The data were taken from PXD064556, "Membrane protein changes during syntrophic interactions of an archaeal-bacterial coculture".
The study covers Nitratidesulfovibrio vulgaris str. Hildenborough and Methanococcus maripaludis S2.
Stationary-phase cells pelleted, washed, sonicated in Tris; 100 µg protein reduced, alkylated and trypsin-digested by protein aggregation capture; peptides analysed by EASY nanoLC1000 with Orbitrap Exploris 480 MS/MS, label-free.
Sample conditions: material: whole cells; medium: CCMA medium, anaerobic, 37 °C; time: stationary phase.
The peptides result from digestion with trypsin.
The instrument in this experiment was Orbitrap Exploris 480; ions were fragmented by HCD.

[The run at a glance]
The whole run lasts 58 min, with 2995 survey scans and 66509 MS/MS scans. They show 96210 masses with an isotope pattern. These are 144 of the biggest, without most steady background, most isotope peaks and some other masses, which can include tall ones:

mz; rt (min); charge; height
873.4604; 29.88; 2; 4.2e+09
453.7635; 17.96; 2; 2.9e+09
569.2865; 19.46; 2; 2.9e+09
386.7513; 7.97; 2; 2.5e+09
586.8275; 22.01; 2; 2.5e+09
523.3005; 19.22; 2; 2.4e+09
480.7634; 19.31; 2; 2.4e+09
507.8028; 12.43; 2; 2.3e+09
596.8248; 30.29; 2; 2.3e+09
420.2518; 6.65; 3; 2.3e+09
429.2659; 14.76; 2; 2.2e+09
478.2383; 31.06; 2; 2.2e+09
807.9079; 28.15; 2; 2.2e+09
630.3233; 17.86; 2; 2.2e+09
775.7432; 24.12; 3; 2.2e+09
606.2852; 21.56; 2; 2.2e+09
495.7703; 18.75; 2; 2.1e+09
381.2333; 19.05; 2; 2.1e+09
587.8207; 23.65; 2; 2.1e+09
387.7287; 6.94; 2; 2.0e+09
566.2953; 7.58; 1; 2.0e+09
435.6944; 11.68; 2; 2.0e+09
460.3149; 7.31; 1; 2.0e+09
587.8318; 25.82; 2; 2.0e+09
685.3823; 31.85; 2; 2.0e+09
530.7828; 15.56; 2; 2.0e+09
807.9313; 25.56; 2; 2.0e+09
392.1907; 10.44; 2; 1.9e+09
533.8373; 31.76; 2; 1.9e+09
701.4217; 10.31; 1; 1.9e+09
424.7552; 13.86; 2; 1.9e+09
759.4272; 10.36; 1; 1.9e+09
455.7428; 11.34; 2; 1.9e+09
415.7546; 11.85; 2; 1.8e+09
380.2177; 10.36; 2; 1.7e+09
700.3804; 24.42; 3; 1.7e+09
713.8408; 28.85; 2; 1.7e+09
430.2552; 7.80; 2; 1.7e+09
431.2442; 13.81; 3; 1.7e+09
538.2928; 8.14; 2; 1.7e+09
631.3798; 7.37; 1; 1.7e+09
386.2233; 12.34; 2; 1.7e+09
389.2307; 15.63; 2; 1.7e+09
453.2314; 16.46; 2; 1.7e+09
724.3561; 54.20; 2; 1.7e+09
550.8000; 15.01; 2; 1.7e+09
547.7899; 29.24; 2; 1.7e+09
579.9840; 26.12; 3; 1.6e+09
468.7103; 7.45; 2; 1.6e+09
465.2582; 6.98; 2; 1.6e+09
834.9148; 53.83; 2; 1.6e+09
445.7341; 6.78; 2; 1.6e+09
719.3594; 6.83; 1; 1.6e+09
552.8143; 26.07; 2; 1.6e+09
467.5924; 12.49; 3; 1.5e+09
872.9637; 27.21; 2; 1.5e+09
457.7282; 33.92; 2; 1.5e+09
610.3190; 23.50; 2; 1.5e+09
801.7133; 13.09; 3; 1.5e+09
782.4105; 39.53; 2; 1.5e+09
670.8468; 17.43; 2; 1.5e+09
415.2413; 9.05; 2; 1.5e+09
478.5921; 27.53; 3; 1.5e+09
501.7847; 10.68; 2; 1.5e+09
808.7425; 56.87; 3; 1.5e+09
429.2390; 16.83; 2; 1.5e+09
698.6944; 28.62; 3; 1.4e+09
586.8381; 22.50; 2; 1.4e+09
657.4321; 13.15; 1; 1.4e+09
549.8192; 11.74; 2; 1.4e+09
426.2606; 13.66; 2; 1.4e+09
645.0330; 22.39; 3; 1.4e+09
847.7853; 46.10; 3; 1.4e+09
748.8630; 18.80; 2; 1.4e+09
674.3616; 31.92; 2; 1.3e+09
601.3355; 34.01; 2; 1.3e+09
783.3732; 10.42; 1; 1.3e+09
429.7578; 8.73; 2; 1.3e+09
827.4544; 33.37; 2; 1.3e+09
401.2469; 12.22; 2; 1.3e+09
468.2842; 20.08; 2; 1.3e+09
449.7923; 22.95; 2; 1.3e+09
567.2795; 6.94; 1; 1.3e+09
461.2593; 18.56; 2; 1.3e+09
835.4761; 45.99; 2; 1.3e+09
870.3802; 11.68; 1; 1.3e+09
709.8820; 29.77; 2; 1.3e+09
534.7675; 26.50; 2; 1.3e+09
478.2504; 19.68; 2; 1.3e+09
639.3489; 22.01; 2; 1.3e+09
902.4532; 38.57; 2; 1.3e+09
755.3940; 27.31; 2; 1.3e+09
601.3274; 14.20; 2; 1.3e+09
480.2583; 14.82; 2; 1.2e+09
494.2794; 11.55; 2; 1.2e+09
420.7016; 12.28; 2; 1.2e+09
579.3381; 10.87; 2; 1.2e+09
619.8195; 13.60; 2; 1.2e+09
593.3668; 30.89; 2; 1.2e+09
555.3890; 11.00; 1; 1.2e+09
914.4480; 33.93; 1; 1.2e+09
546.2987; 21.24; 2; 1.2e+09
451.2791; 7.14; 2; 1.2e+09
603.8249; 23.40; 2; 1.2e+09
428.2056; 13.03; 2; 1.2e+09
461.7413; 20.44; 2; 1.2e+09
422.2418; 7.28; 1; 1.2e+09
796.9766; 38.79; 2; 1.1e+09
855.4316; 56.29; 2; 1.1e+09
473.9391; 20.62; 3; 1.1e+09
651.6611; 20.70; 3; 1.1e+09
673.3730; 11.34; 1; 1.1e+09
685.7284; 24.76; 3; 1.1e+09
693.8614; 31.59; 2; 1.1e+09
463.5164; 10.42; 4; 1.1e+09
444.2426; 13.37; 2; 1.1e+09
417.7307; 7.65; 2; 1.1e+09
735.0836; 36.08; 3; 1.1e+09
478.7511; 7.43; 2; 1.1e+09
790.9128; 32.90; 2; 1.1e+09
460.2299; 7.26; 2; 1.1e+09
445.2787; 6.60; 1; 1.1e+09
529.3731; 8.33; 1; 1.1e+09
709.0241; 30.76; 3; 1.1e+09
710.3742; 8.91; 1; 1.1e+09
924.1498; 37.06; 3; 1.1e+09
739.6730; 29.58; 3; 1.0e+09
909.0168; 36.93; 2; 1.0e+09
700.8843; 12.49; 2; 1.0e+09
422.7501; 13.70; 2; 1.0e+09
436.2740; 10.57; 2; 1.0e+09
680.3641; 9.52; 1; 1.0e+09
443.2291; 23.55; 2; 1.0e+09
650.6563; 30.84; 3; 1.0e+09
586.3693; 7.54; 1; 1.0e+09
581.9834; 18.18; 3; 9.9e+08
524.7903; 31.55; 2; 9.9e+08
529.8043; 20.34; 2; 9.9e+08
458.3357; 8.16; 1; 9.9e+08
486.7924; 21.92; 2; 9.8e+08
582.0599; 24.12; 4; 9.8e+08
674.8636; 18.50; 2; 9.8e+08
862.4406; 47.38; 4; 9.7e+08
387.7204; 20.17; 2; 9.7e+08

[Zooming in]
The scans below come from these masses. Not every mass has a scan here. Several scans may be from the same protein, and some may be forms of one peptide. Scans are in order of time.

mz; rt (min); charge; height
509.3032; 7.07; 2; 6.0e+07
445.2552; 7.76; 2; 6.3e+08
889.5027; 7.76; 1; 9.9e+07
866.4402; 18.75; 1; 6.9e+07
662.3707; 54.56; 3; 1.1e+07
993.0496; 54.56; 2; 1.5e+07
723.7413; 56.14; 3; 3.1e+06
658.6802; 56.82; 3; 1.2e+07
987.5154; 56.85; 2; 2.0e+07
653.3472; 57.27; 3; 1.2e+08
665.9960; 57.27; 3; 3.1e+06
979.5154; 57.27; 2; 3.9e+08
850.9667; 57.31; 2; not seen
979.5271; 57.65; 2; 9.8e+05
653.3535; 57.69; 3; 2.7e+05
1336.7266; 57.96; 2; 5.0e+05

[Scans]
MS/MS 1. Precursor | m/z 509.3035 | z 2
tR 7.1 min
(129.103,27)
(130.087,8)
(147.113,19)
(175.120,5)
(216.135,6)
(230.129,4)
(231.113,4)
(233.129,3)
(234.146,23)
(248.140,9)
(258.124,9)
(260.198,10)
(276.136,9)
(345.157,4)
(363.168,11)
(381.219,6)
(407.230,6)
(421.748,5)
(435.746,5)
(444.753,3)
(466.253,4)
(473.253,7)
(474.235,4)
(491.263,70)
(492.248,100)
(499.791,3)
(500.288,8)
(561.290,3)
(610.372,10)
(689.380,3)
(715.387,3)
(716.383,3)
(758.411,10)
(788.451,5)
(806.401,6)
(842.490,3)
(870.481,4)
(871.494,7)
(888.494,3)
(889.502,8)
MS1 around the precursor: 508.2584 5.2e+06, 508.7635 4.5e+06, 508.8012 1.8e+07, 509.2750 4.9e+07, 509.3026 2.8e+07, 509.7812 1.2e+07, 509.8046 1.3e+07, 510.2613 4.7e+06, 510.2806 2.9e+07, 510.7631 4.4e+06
Leading candidate: KTVKADDLK 99%
Source protein: Archaeal histone B (HMmB, Q6LXK3, Methanococcus maripaludis)
Marked peaks: y(1)-H2O at 129.103 | y(1) at 147.113 | b(7) at 758.411 | y(2) at 260.198 | y(8) at 889.502 | y(1)-NH3 at 130.087 | b(8) at 871.494 | y(7) at 788.451 | y(5) at 561.290 | y(6) at 689.380

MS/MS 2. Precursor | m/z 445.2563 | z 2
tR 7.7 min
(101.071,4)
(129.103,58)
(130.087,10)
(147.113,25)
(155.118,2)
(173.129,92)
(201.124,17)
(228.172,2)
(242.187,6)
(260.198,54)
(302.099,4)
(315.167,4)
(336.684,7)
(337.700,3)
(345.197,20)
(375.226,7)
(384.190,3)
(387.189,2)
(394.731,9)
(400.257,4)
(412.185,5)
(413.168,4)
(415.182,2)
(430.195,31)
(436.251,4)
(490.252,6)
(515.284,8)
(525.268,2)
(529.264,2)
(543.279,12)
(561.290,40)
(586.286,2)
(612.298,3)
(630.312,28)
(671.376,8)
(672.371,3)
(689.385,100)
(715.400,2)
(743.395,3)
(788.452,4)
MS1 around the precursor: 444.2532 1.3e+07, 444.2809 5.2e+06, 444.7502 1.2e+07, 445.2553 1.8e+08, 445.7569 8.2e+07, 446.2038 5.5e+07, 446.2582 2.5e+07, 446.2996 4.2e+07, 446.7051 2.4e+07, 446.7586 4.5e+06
Compared with scan 1, this peptide measures about 128.09 Da lighter. Shared peaks include scan 1's y(1), y(2), y(5), y(6) and y(7). Moved by the same mass: that scan's b(7) to 630.312 (b(6) here), b(8) to 743.395 (b(7) here).
Leading candidate: TVKADDLK 99%
Source protein: Archaeal histone B (HMmB, Q6LXK3, Methanococcus maripaludis)
Marked peaks: y(6) at 689.385 | a(2) at 173.129 | y(1)-H2O at 129.103 | y(2) at 260.198 | y(5) at 561.290 | KADD internal at 430.195 | b(6) at 630.312 | y(1) at 147.113 | y(6)(2+) at 345.197 | b(2) at 201.124 | y(5)-H2O at 543.279 | y(1)-NH3 at 130.087 | y(7)(2+) at 394.731 | y(6)-H2O at 671.376 | b(5) at 515.284 | y(6)-NH3(2+) at 336.684 | y(3) at 375.226 | y(4) at 490.252 | y(2)-H2O at 242.187 | ADD internal at 302.099 | KAD internal at 315.167 | precursor-H2O(2+) at 436.251 | y(7) at 788.452 | b(4) at 400.257 | b(6)-H2O at 612.298 | b(7) at 743.395 | ADDL internal at 415.182 | a(7) at 715.400 | VK internal at 228.172

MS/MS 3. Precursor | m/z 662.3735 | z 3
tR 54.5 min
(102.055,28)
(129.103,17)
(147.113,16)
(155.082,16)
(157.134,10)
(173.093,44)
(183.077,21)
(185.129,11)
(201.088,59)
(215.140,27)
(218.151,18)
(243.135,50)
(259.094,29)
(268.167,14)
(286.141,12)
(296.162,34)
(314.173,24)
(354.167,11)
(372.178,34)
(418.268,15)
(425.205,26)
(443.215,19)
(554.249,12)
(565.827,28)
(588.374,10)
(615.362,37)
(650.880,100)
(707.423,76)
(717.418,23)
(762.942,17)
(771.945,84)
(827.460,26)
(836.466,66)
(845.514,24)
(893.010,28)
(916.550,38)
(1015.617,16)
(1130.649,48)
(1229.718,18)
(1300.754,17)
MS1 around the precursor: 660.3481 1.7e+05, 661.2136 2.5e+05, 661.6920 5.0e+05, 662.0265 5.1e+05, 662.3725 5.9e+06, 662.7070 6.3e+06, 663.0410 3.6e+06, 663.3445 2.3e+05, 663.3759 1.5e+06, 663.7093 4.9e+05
Leading candidate: EALEEIAVDVAKEAVSLAK 99%
Source protein: Archaeal histone B (HMmB, Q6LXK3, Methanococcus maripaludis)
Marked peaks: y(13)(2+) at 650.880 | y(15)(2+) at 771.945 | y(14)(2+) at 707.423 | y(16)(2+) at 836.466 | b(2) at 201.088 | LE internal at 243.135 | y(11) at 1130.649 | a(2) at 173.093 | y(9) at 916.550 | y(12)(2+) at 615.362 | b(3)-H2O at 296.162 | LEE internal at 372.178 | EE internal at 259.094 | y(17)(2+) at 893.010 | a(1) at 102.055 | y(11)(2+) at 565.827 | LE-CO internal at 215.140 | y(16)-H2O(2+) at 827.460 | b(4)-H2O at 425.205 | b(3) at 314.173 | y(8) at 845.514 | y(7) at 717.418 | b(2)-H2O at 183.077 | b(4) at 443.215 | y(2) at 218.151 | y(12) at 1229.718 | y(1)-H2O at 129.103 | y(13) at 1300.754 | y(15)-H2O(2+) at 762.942 | y(1) at 147.113 | y(10) at 1015.617 | y(4) at 418.268 | b(5)-H2O at 554.249 | AVD internal at 286.141 | LEE-H2O internal at 354.167 | AL internal at 185.129 | AL-CO internal at 157.134 | y(6) at 588.374

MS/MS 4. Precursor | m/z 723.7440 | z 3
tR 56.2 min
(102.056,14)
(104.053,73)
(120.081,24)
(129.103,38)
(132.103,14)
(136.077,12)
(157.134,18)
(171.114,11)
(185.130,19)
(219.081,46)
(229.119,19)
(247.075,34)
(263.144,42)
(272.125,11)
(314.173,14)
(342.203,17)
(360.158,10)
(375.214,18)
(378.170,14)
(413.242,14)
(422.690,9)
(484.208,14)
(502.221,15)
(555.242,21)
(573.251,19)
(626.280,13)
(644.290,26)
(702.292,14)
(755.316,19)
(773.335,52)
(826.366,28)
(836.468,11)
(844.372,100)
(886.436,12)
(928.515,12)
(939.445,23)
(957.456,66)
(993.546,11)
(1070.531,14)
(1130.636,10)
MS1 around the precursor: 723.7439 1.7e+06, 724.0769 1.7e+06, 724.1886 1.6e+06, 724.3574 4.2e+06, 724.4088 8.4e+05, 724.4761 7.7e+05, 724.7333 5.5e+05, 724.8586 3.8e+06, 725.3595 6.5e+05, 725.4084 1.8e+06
Leading candidate: LAEALEEIAVDVAKEAVSLAK 60%
Source protein: Archaeal histone B (HMmB, Q6LXK3, Methanococcus maripaludis), if the peptide is right
Marked peaks: y(1)-H2O at 129.103 | b(2) at 185.130 | a(2) at 157.134 | immonium E at 102.056 | b(3) at 314.173 | y(18)(2+) at 928.515 | y(16)(2+) at 836.468 | y(11) at 1130.636

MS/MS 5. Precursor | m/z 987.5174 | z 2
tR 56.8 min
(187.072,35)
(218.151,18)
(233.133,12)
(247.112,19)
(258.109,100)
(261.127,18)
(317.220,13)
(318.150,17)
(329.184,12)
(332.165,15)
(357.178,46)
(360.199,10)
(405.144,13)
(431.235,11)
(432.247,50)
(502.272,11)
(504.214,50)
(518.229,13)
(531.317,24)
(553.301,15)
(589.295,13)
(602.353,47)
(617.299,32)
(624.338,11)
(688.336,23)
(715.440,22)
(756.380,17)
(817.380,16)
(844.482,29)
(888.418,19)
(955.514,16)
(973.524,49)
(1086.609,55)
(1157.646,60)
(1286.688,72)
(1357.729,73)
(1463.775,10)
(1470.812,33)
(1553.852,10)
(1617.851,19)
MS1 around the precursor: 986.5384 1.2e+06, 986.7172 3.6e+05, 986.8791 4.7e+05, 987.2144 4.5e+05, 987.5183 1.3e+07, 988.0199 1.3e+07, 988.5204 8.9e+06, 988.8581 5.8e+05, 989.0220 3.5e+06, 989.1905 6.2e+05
Leading candidate: DAAVM[Oxidation]LAEALEEIAVDVAK 99%
Source protein: Archaeal histone B (HMmB, Q6LXK3, Methanococcus maripaludis)
Marked peaks: b(3) at 258.109 | y(13) at 1357.729 | y(12) at 1286.688 | y(11) at 1157.646 | y(10) at 1086.609 | y(4) at 432.247 | b(5) at 504.214 | y(9) at 973.524 | y(6) at 602.353 | b(4) at 357.178 | b(2) at 187.072 | y(14) at 1470.812 | b(6) at 617.299 | y(8) at 844.482 | y(5) at 531.317 | b(7) at 688.336 | y(7) at 715.440 | b(9) at 888.418 | y(15) at 1617.851 | VM[Oxidation] internal at 247.112 | y(2) at 218.151 | M[Oxidation]L internal at 261.127 | AVM[Oxidation] internal at 318.150 | y(9)-H2O at 955.514 | b(8) at 817.380 | M[Oxidation]LA internal at 332.165 | b(6)-CH4SO at 553.301 | y(3) at 317.220 | M[Oxidation]L-CO internal at 233.133 | a(4) at 329.184 | b(7)-CH4SO at 624.338 | AVM[Oxidation]L internal at 431.235 | y(15)-CH4SO at 1553.852 | VM[Oxidation]L internal at 360.199

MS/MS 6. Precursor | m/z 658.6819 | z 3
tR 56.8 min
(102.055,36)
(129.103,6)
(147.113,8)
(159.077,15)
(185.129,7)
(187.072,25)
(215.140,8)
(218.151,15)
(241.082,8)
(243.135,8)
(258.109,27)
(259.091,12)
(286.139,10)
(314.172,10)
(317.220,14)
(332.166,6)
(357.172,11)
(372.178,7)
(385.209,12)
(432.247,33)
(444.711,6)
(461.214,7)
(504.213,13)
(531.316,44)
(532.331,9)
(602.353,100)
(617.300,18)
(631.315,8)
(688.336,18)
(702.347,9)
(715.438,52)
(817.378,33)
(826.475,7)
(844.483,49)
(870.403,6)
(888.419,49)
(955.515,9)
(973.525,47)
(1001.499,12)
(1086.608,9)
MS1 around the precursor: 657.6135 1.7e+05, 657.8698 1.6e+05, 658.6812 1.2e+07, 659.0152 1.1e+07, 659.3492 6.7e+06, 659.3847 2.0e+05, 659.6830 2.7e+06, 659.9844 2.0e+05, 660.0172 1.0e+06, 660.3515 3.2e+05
The same neutral mass as scan 5, at another charge and at about the same time. Shared peaks include scan 5's y(3), y(4), y(5), y(6), y(7), y(8), y(9) and y(10).
Leading candidate: DAAVM[Oxidation]LAEALEEIAVDVAK 99%
Source protein: Archaeal histone B (HMmB, Q6LXK3, Methanococcus maripaludis)
Marked peaks: y(6) at 602.353 | y(7) at 715.438 | y(8) at 844.483 | b(9) at 888.419 | y(9) at 973.525 | y(5) at 531.316 | immonium E at 102.055 | y(4) at 432.247 | b(8) at 817.378 | b(3) at 258.109 | b(2) at 187.072 | b(6) at 617.300 | b(7) at 688.336 | a(2) at 159.077 | y(2) at 218.151 | y(3) at 317.220 | b(5) at 504.213 | EE internal at 259.091 | b(10) at 1001.499 | LAEA internal at 385.209 | AVD internal at 286.139 | LAE internal at 314.172 | y(9)-H2O at 955.515 | y(10) at 1086.608 | LE internal at 243.135 | LE-CO internal at 215.140 | EE-H2O internal at 241.082 | y(1) at 147.113 | LA internal at 185.129 | LEE internal at 372.178 | y(8)-H2O at 826.475 | y(1)-H2O at 129.103 | b(9)-H2O at 870.403 | M[Oxidation]LA internal at 332.166

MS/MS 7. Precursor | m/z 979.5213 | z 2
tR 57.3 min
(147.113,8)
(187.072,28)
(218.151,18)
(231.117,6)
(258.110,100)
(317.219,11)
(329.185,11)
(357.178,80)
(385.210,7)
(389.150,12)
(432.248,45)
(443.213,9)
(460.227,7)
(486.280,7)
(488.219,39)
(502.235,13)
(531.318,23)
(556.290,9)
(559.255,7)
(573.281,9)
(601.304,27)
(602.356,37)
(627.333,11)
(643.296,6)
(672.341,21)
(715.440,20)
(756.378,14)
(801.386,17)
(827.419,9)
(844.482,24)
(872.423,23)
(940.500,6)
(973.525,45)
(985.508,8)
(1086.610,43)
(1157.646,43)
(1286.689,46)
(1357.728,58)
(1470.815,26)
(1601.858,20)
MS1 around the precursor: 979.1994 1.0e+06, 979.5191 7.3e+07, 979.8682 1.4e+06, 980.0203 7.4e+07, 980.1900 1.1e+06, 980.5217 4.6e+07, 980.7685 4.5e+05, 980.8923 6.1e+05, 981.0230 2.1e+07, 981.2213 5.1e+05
Against scan 5, this peptide measures about 15.99 Da lighter. Shared peaks include scan 5's y(7), y(8), y(9), y(10), y(11), y(12), y(13) and y(14). Moved by the same mass: scan 5's b(5) to 488.219, b(6) to 601.304, b(7) to 672.341, b(8) to 801.386, b(9) to 872.423.
Leading candidate: DAAVMLAEALEEIAVDVAK 99%
Source protein: Archaeal histone B (HMmB, Q6LXK3, Methanococcus maripaludis)
Marked peaks: b(3) at 258.110 | b(4) at 357.178 | y(13) at 1357.728 | y(12) at 1286.689 | y(4) at 432.248 | y(9) at 973.525 | y(10) at 1086.610 | y(11) at 1157.646 | b(5) at 488.219 | y(6) at 602.356 | b(2) at 187.072 | b(6) at 601.304 | y(14) at 1470.815 | y(8) at 844.482 | y(5) at 531.318 | b(9) at 872.423 | b(7) at 672.341 | y(15) at 1601.858 | y(7) at 715.440 | y(2) at 218.151 | b(8) at 801.386 | y(3) at 317.219 | a(4) at 329.185 | EALE internal at 443.213 | y(1) at 147.113 | b(10) at 985.508 | LAEA internal at 385.210 | a(5) at 460.227 | VM internal at 231.117

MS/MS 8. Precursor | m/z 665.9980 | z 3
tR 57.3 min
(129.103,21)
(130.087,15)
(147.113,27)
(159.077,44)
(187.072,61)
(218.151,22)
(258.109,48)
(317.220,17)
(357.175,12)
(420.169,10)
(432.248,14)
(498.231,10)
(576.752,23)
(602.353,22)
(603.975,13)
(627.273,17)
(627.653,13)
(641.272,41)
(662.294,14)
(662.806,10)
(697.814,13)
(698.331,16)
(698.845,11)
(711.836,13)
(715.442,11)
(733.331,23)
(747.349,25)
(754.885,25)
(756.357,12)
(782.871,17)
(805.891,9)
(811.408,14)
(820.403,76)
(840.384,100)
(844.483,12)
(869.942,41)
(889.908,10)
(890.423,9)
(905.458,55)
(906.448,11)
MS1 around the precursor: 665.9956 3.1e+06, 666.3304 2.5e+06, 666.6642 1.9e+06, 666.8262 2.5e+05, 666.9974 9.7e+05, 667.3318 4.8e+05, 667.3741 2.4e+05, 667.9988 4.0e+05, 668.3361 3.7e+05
Against scan 7, this peptide measures about 37.94 Da heavier. Shared peaks include scan 7's b(4), y(1), y(2), y(3), y(4), y(6), y(7) and y(8).
Leading candidate: DAAVMLAEALEEIAVDVAK plus a calcium ion in place of two protons (+37.947 Da), site not determined 90%
Source protein: Archaeal histone B (HMmB, Q6LXK3, Methanococcus maripaludis)
Marked peaks: y(15)(2+) at 820.403 | b(2) at 187.072 | y(17)(2+) at 905.458 | b(3) at 258.109 | a(2) at 159.077 | y(16)(2+) at 869.942 | y(1) at 147.113 | y(14)(2+) at 754.885 | y(2) at 218.151 | y(6) at 602.353 | y(1)-H2O at 129.103 | y(3) at 317.220 | y(1)-NH3 at 130.087 | y(4) at 432.248 | y(15)-H2O(2+) at 811.408 | y(18)(3+) at 627.653 | y(17)(3+) at 603.975 | b(4) at 357.175 | y(8) at 844.483 | y(7) at 715.442

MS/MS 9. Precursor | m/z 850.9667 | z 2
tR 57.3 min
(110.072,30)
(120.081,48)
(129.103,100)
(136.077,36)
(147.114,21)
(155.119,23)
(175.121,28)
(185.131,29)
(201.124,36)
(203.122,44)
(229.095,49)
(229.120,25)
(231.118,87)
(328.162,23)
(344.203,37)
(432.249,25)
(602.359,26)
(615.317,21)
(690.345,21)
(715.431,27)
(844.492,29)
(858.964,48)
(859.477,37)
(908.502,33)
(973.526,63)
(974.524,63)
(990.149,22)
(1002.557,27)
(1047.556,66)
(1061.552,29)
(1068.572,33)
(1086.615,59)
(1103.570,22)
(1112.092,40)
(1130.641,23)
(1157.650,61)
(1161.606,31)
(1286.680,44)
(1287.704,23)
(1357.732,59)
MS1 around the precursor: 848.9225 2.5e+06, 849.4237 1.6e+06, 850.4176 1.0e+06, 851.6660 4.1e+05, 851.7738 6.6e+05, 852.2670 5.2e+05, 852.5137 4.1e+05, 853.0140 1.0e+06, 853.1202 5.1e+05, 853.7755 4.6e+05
Against scan 7, the neutral mass is about 257.11 Da lighter. Shared peaks include that scan's y(4), y(6), y(8), y(9), y(10), y(11), y(12) and y(13). Moved by the same mass: scan 7's b(6) to 344.203 (b(3) here), b(9) to 615.317 (b(6) here).
Leading candidate: VMLAEALEEIAVDVAK 99%
Source protein: Archaeal histone B (HMmB, Q6LXK3, Methanococcus maripaludis)
Marked peaks: y(1)-H2O at 129.103 | b(2) at 231.118 | y(9)+i at 974.524 | y(9) at 973.526 | y(11) at 1157.650 | y(13) at 1357.732 | y(10) at 1086.615 | a(2) at 203.122 | y(12) at 1286.680 | b(3) at 344.203 | y(2)-NH3 at 201.124 | LA internal at 185.131 | y(8) at 844.492 | y(6) at 602.359 | y(4) at 432.249 | y(1) at 147.114 | b(6) at 615.317

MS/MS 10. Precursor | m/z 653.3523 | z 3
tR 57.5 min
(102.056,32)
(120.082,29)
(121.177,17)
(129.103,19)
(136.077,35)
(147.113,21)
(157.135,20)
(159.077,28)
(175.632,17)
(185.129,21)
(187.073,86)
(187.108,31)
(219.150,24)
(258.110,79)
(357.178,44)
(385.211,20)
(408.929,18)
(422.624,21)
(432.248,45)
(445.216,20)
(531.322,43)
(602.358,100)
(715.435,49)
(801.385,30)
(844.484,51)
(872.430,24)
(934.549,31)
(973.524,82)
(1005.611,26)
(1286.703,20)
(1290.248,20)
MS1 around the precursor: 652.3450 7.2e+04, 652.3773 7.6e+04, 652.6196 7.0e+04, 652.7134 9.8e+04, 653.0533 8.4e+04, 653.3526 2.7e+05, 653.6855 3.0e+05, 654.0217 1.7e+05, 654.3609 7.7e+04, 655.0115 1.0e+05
Same neutral mass as scan 7, at another charge and at about the same time. Shared peaks include that scan's y(1), y(4), y(5), y(6), y(7), y(8), y(9) and y(12).
Leading candidate: DAAVMLAEALEEIAVDVAK 90%
Source protein: Archaeal histone B (HMmB, Q6LXK3, Methanococcus maripaludis)
Marked peaks: y(6) at 602.358 | b(2) at 187.073 | y(9) at 973.524 | b(3) at 258.110 | y(8) at 844.484 | y(7) at 715.435 | y(4) at 432.248 | b(4) at 357.178 | y(5) at 531.322 | immonium E at 102.056 | b(8) at 801.385 | a(2) at 159.077 | b(9) at 872.430 | LA internal at 185.129 | y(1) at 147.113 | MLAE internal at 445.216 | LAEA internal at 385.211 | LA-CO internal at 157.135 | y(12) at 1286.703 | y(1)-H2O at 129.103

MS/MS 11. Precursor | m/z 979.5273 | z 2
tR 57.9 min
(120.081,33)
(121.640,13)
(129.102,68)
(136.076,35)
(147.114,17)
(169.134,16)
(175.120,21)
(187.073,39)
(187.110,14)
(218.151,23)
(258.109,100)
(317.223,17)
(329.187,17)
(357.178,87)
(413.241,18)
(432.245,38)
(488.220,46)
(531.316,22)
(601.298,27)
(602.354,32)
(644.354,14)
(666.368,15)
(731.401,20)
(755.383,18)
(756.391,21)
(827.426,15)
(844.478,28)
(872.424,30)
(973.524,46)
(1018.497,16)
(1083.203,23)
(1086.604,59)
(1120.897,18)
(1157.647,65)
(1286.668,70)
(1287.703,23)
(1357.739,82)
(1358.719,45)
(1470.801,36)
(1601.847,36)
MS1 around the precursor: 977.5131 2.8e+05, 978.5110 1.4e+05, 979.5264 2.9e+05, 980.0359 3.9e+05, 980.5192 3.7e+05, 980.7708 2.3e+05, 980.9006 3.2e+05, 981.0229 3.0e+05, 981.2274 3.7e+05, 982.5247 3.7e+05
The same neutral mass as scan 10, at another charge and at about the same time. Recurring here: that scan's b(4), b(9), y(1), y(4), y(5), y(6), y(8) and y(9).
Leading candidate: DAAVMLAEALEEIAVDVAK 90%
Source protein: Archaeal histone B (HMmB, Q6LXK3, Methanococcus maripaludis)
Marked peaks: b(3) at 258.109 | b(4) at 357.178 | y(13) at 1357.739 | y(12) at 1286.668 | y(1)-H2O at 129.102 | y(11) at 1157.647 | y(10) at 1086.604 | b(5) at 488.220 | y(9) at 973.524 | b(2) at 187.073 | y(4) at 432.245 | y(15) at 1601.847 | y(14) at 1470.801 | y(6) at 602.354 | b(9) at 872.424 | y(8) at 844.478 | b(6) at 601.298 | y(2) at 218.151 | y(5) at 531.316 | EIAV internal at 413.241 | y(1) at 147.114 | y(3) at 317.223

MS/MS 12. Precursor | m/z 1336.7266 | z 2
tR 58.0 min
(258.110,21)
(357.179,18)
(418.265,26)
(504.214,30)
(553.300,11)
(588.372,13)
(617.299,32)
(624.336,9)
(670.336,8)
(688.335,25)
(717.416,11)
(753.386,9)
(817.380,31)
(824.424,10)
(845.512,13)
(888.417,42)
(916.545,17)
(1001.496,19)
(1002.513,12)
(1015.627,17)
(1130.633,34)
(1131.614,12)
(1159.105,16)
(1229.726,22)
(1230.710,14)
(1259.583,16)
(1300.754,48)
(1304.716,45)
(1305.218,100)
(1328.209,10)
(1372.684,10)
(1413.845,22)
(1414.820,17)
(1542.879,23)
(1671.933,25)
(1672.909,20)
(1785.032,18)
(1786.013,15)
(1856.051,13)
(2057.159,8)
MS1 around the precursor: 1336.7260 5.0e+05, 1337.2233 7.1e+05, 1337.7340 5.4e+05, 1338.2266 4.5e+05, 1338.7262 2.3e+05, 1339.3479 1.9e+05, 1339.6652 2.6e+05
Relative to scan 6, this peptide measures about 698.41 Da heavier. Recurring here: scan 6's b(3), b(5), b(6), b(7), b(8), b(9) and b(10). Shifted by that mass: scan 6's y(1) to 845.512 (y(8) here), y(2) to 916.545 (y(9) here), y(3) to 1015.627 (y(10) here), y(5) to 1229.726 (y(12) here), y(6) to 1300.754 (y(13) here).
Leading candidate: DAAVM[Oxidation]LAEALEEIAVDVAKEAVSLAK 90%
Source protein: Archaeal histone B (HMmB, Q6LXK3, Methanococcus maripaludis)
Marked peaks: precursor-CH4SO(2+)+i at 1305.218 | y(13) at 1300.754 | precursor-CH4SO(2+) at 1304.716 | b(9) at 888.417 | y(11) at 1130.633 | b(6) at 617.299 | b(8) at 817.380 | b(5) at 504.214 | y(4) at 418.265 | b(7) at 688.335 | y(16) at 1671.933 | y(15) at 1542.879 | y(12) at 1229.726 | y(14) at 1413.845 | b(3) at 258.110 | b(10) at 1001.496 | y(17) at 1785.032 | b(4) at 357.179 | y(10) at 1015.627 | y(9) at 916.545 | b(12) at 1259.583 | y(18) at 1856.051 | y(6) at 588.372 | y(8) at 845.512 | b(6)-CH4SO at 553.300 | y(7) at 717.416 | precursor-NH3(2+) at 1328.209 | b(13) at 1372.684 | b(8)-CH4SO at 753.386 | b(7)-CH4SO at 624.336 | b(7)-H2O at 670.336

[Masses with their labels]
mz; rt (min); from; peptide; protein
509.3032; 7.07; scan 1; KTVKADDLK; HMmB
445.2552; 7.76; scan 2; TVKADDLK; HMmB
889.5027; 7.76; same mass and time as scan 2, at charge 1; TVKADDLK; HMmB
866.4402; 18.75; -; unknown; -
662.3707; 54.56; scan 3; EALEEIAVDVAKEAVSLAK; HMmB
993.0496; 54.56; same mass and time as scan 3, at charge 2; EALEEIAVDVAKEAVSLAK; HMmB
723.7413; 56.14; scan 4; LAEALEEIAVDVAKEAVSLAK (uncertain); HMmB, if the peptide is right
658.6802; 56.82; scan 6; DAAVM[Oxidation]LAEALEEIAVDVAK; HMmB
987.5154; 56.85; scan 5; DAAVM[Oxidation]LAEALEEIAVDVAK; HMmB
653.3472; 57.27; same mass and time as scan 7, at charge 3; DAAVMLAEALEEIAVDVAK; HMmB
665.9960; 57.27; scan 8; DAAVMLAEALEEIAVDVAK + a calcium ion in place of two protons (+37.947 Da) (site open); HMmB
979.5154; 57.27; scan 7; DAAVMLAEALEEIAVDVAK; HMmB
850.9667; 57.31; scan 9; VMLAEALEEIAVDVAK; HMmB
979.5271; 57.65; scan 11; DAAVMLAEALEEIAVDVAK; HMmB
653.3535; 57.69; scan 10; DAAVMLAEALEEIAVDVAK; HMmB
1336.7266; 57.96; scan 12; DAAVM[Oxidation]LAEALEEIAVDVAKEAVSLAK; HMmB

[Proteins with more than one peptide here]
- Scans 1, 2, 3, 5, 6, 7, 8, 9, 10, 11 and 12: 6 peptides of Archaeal histone B (HMmB, Q6LXK3, Methanococcus maripaludis). These scans cover residues 24-49 and 54-62 of its 66 residues. Scan 4 may belong here too.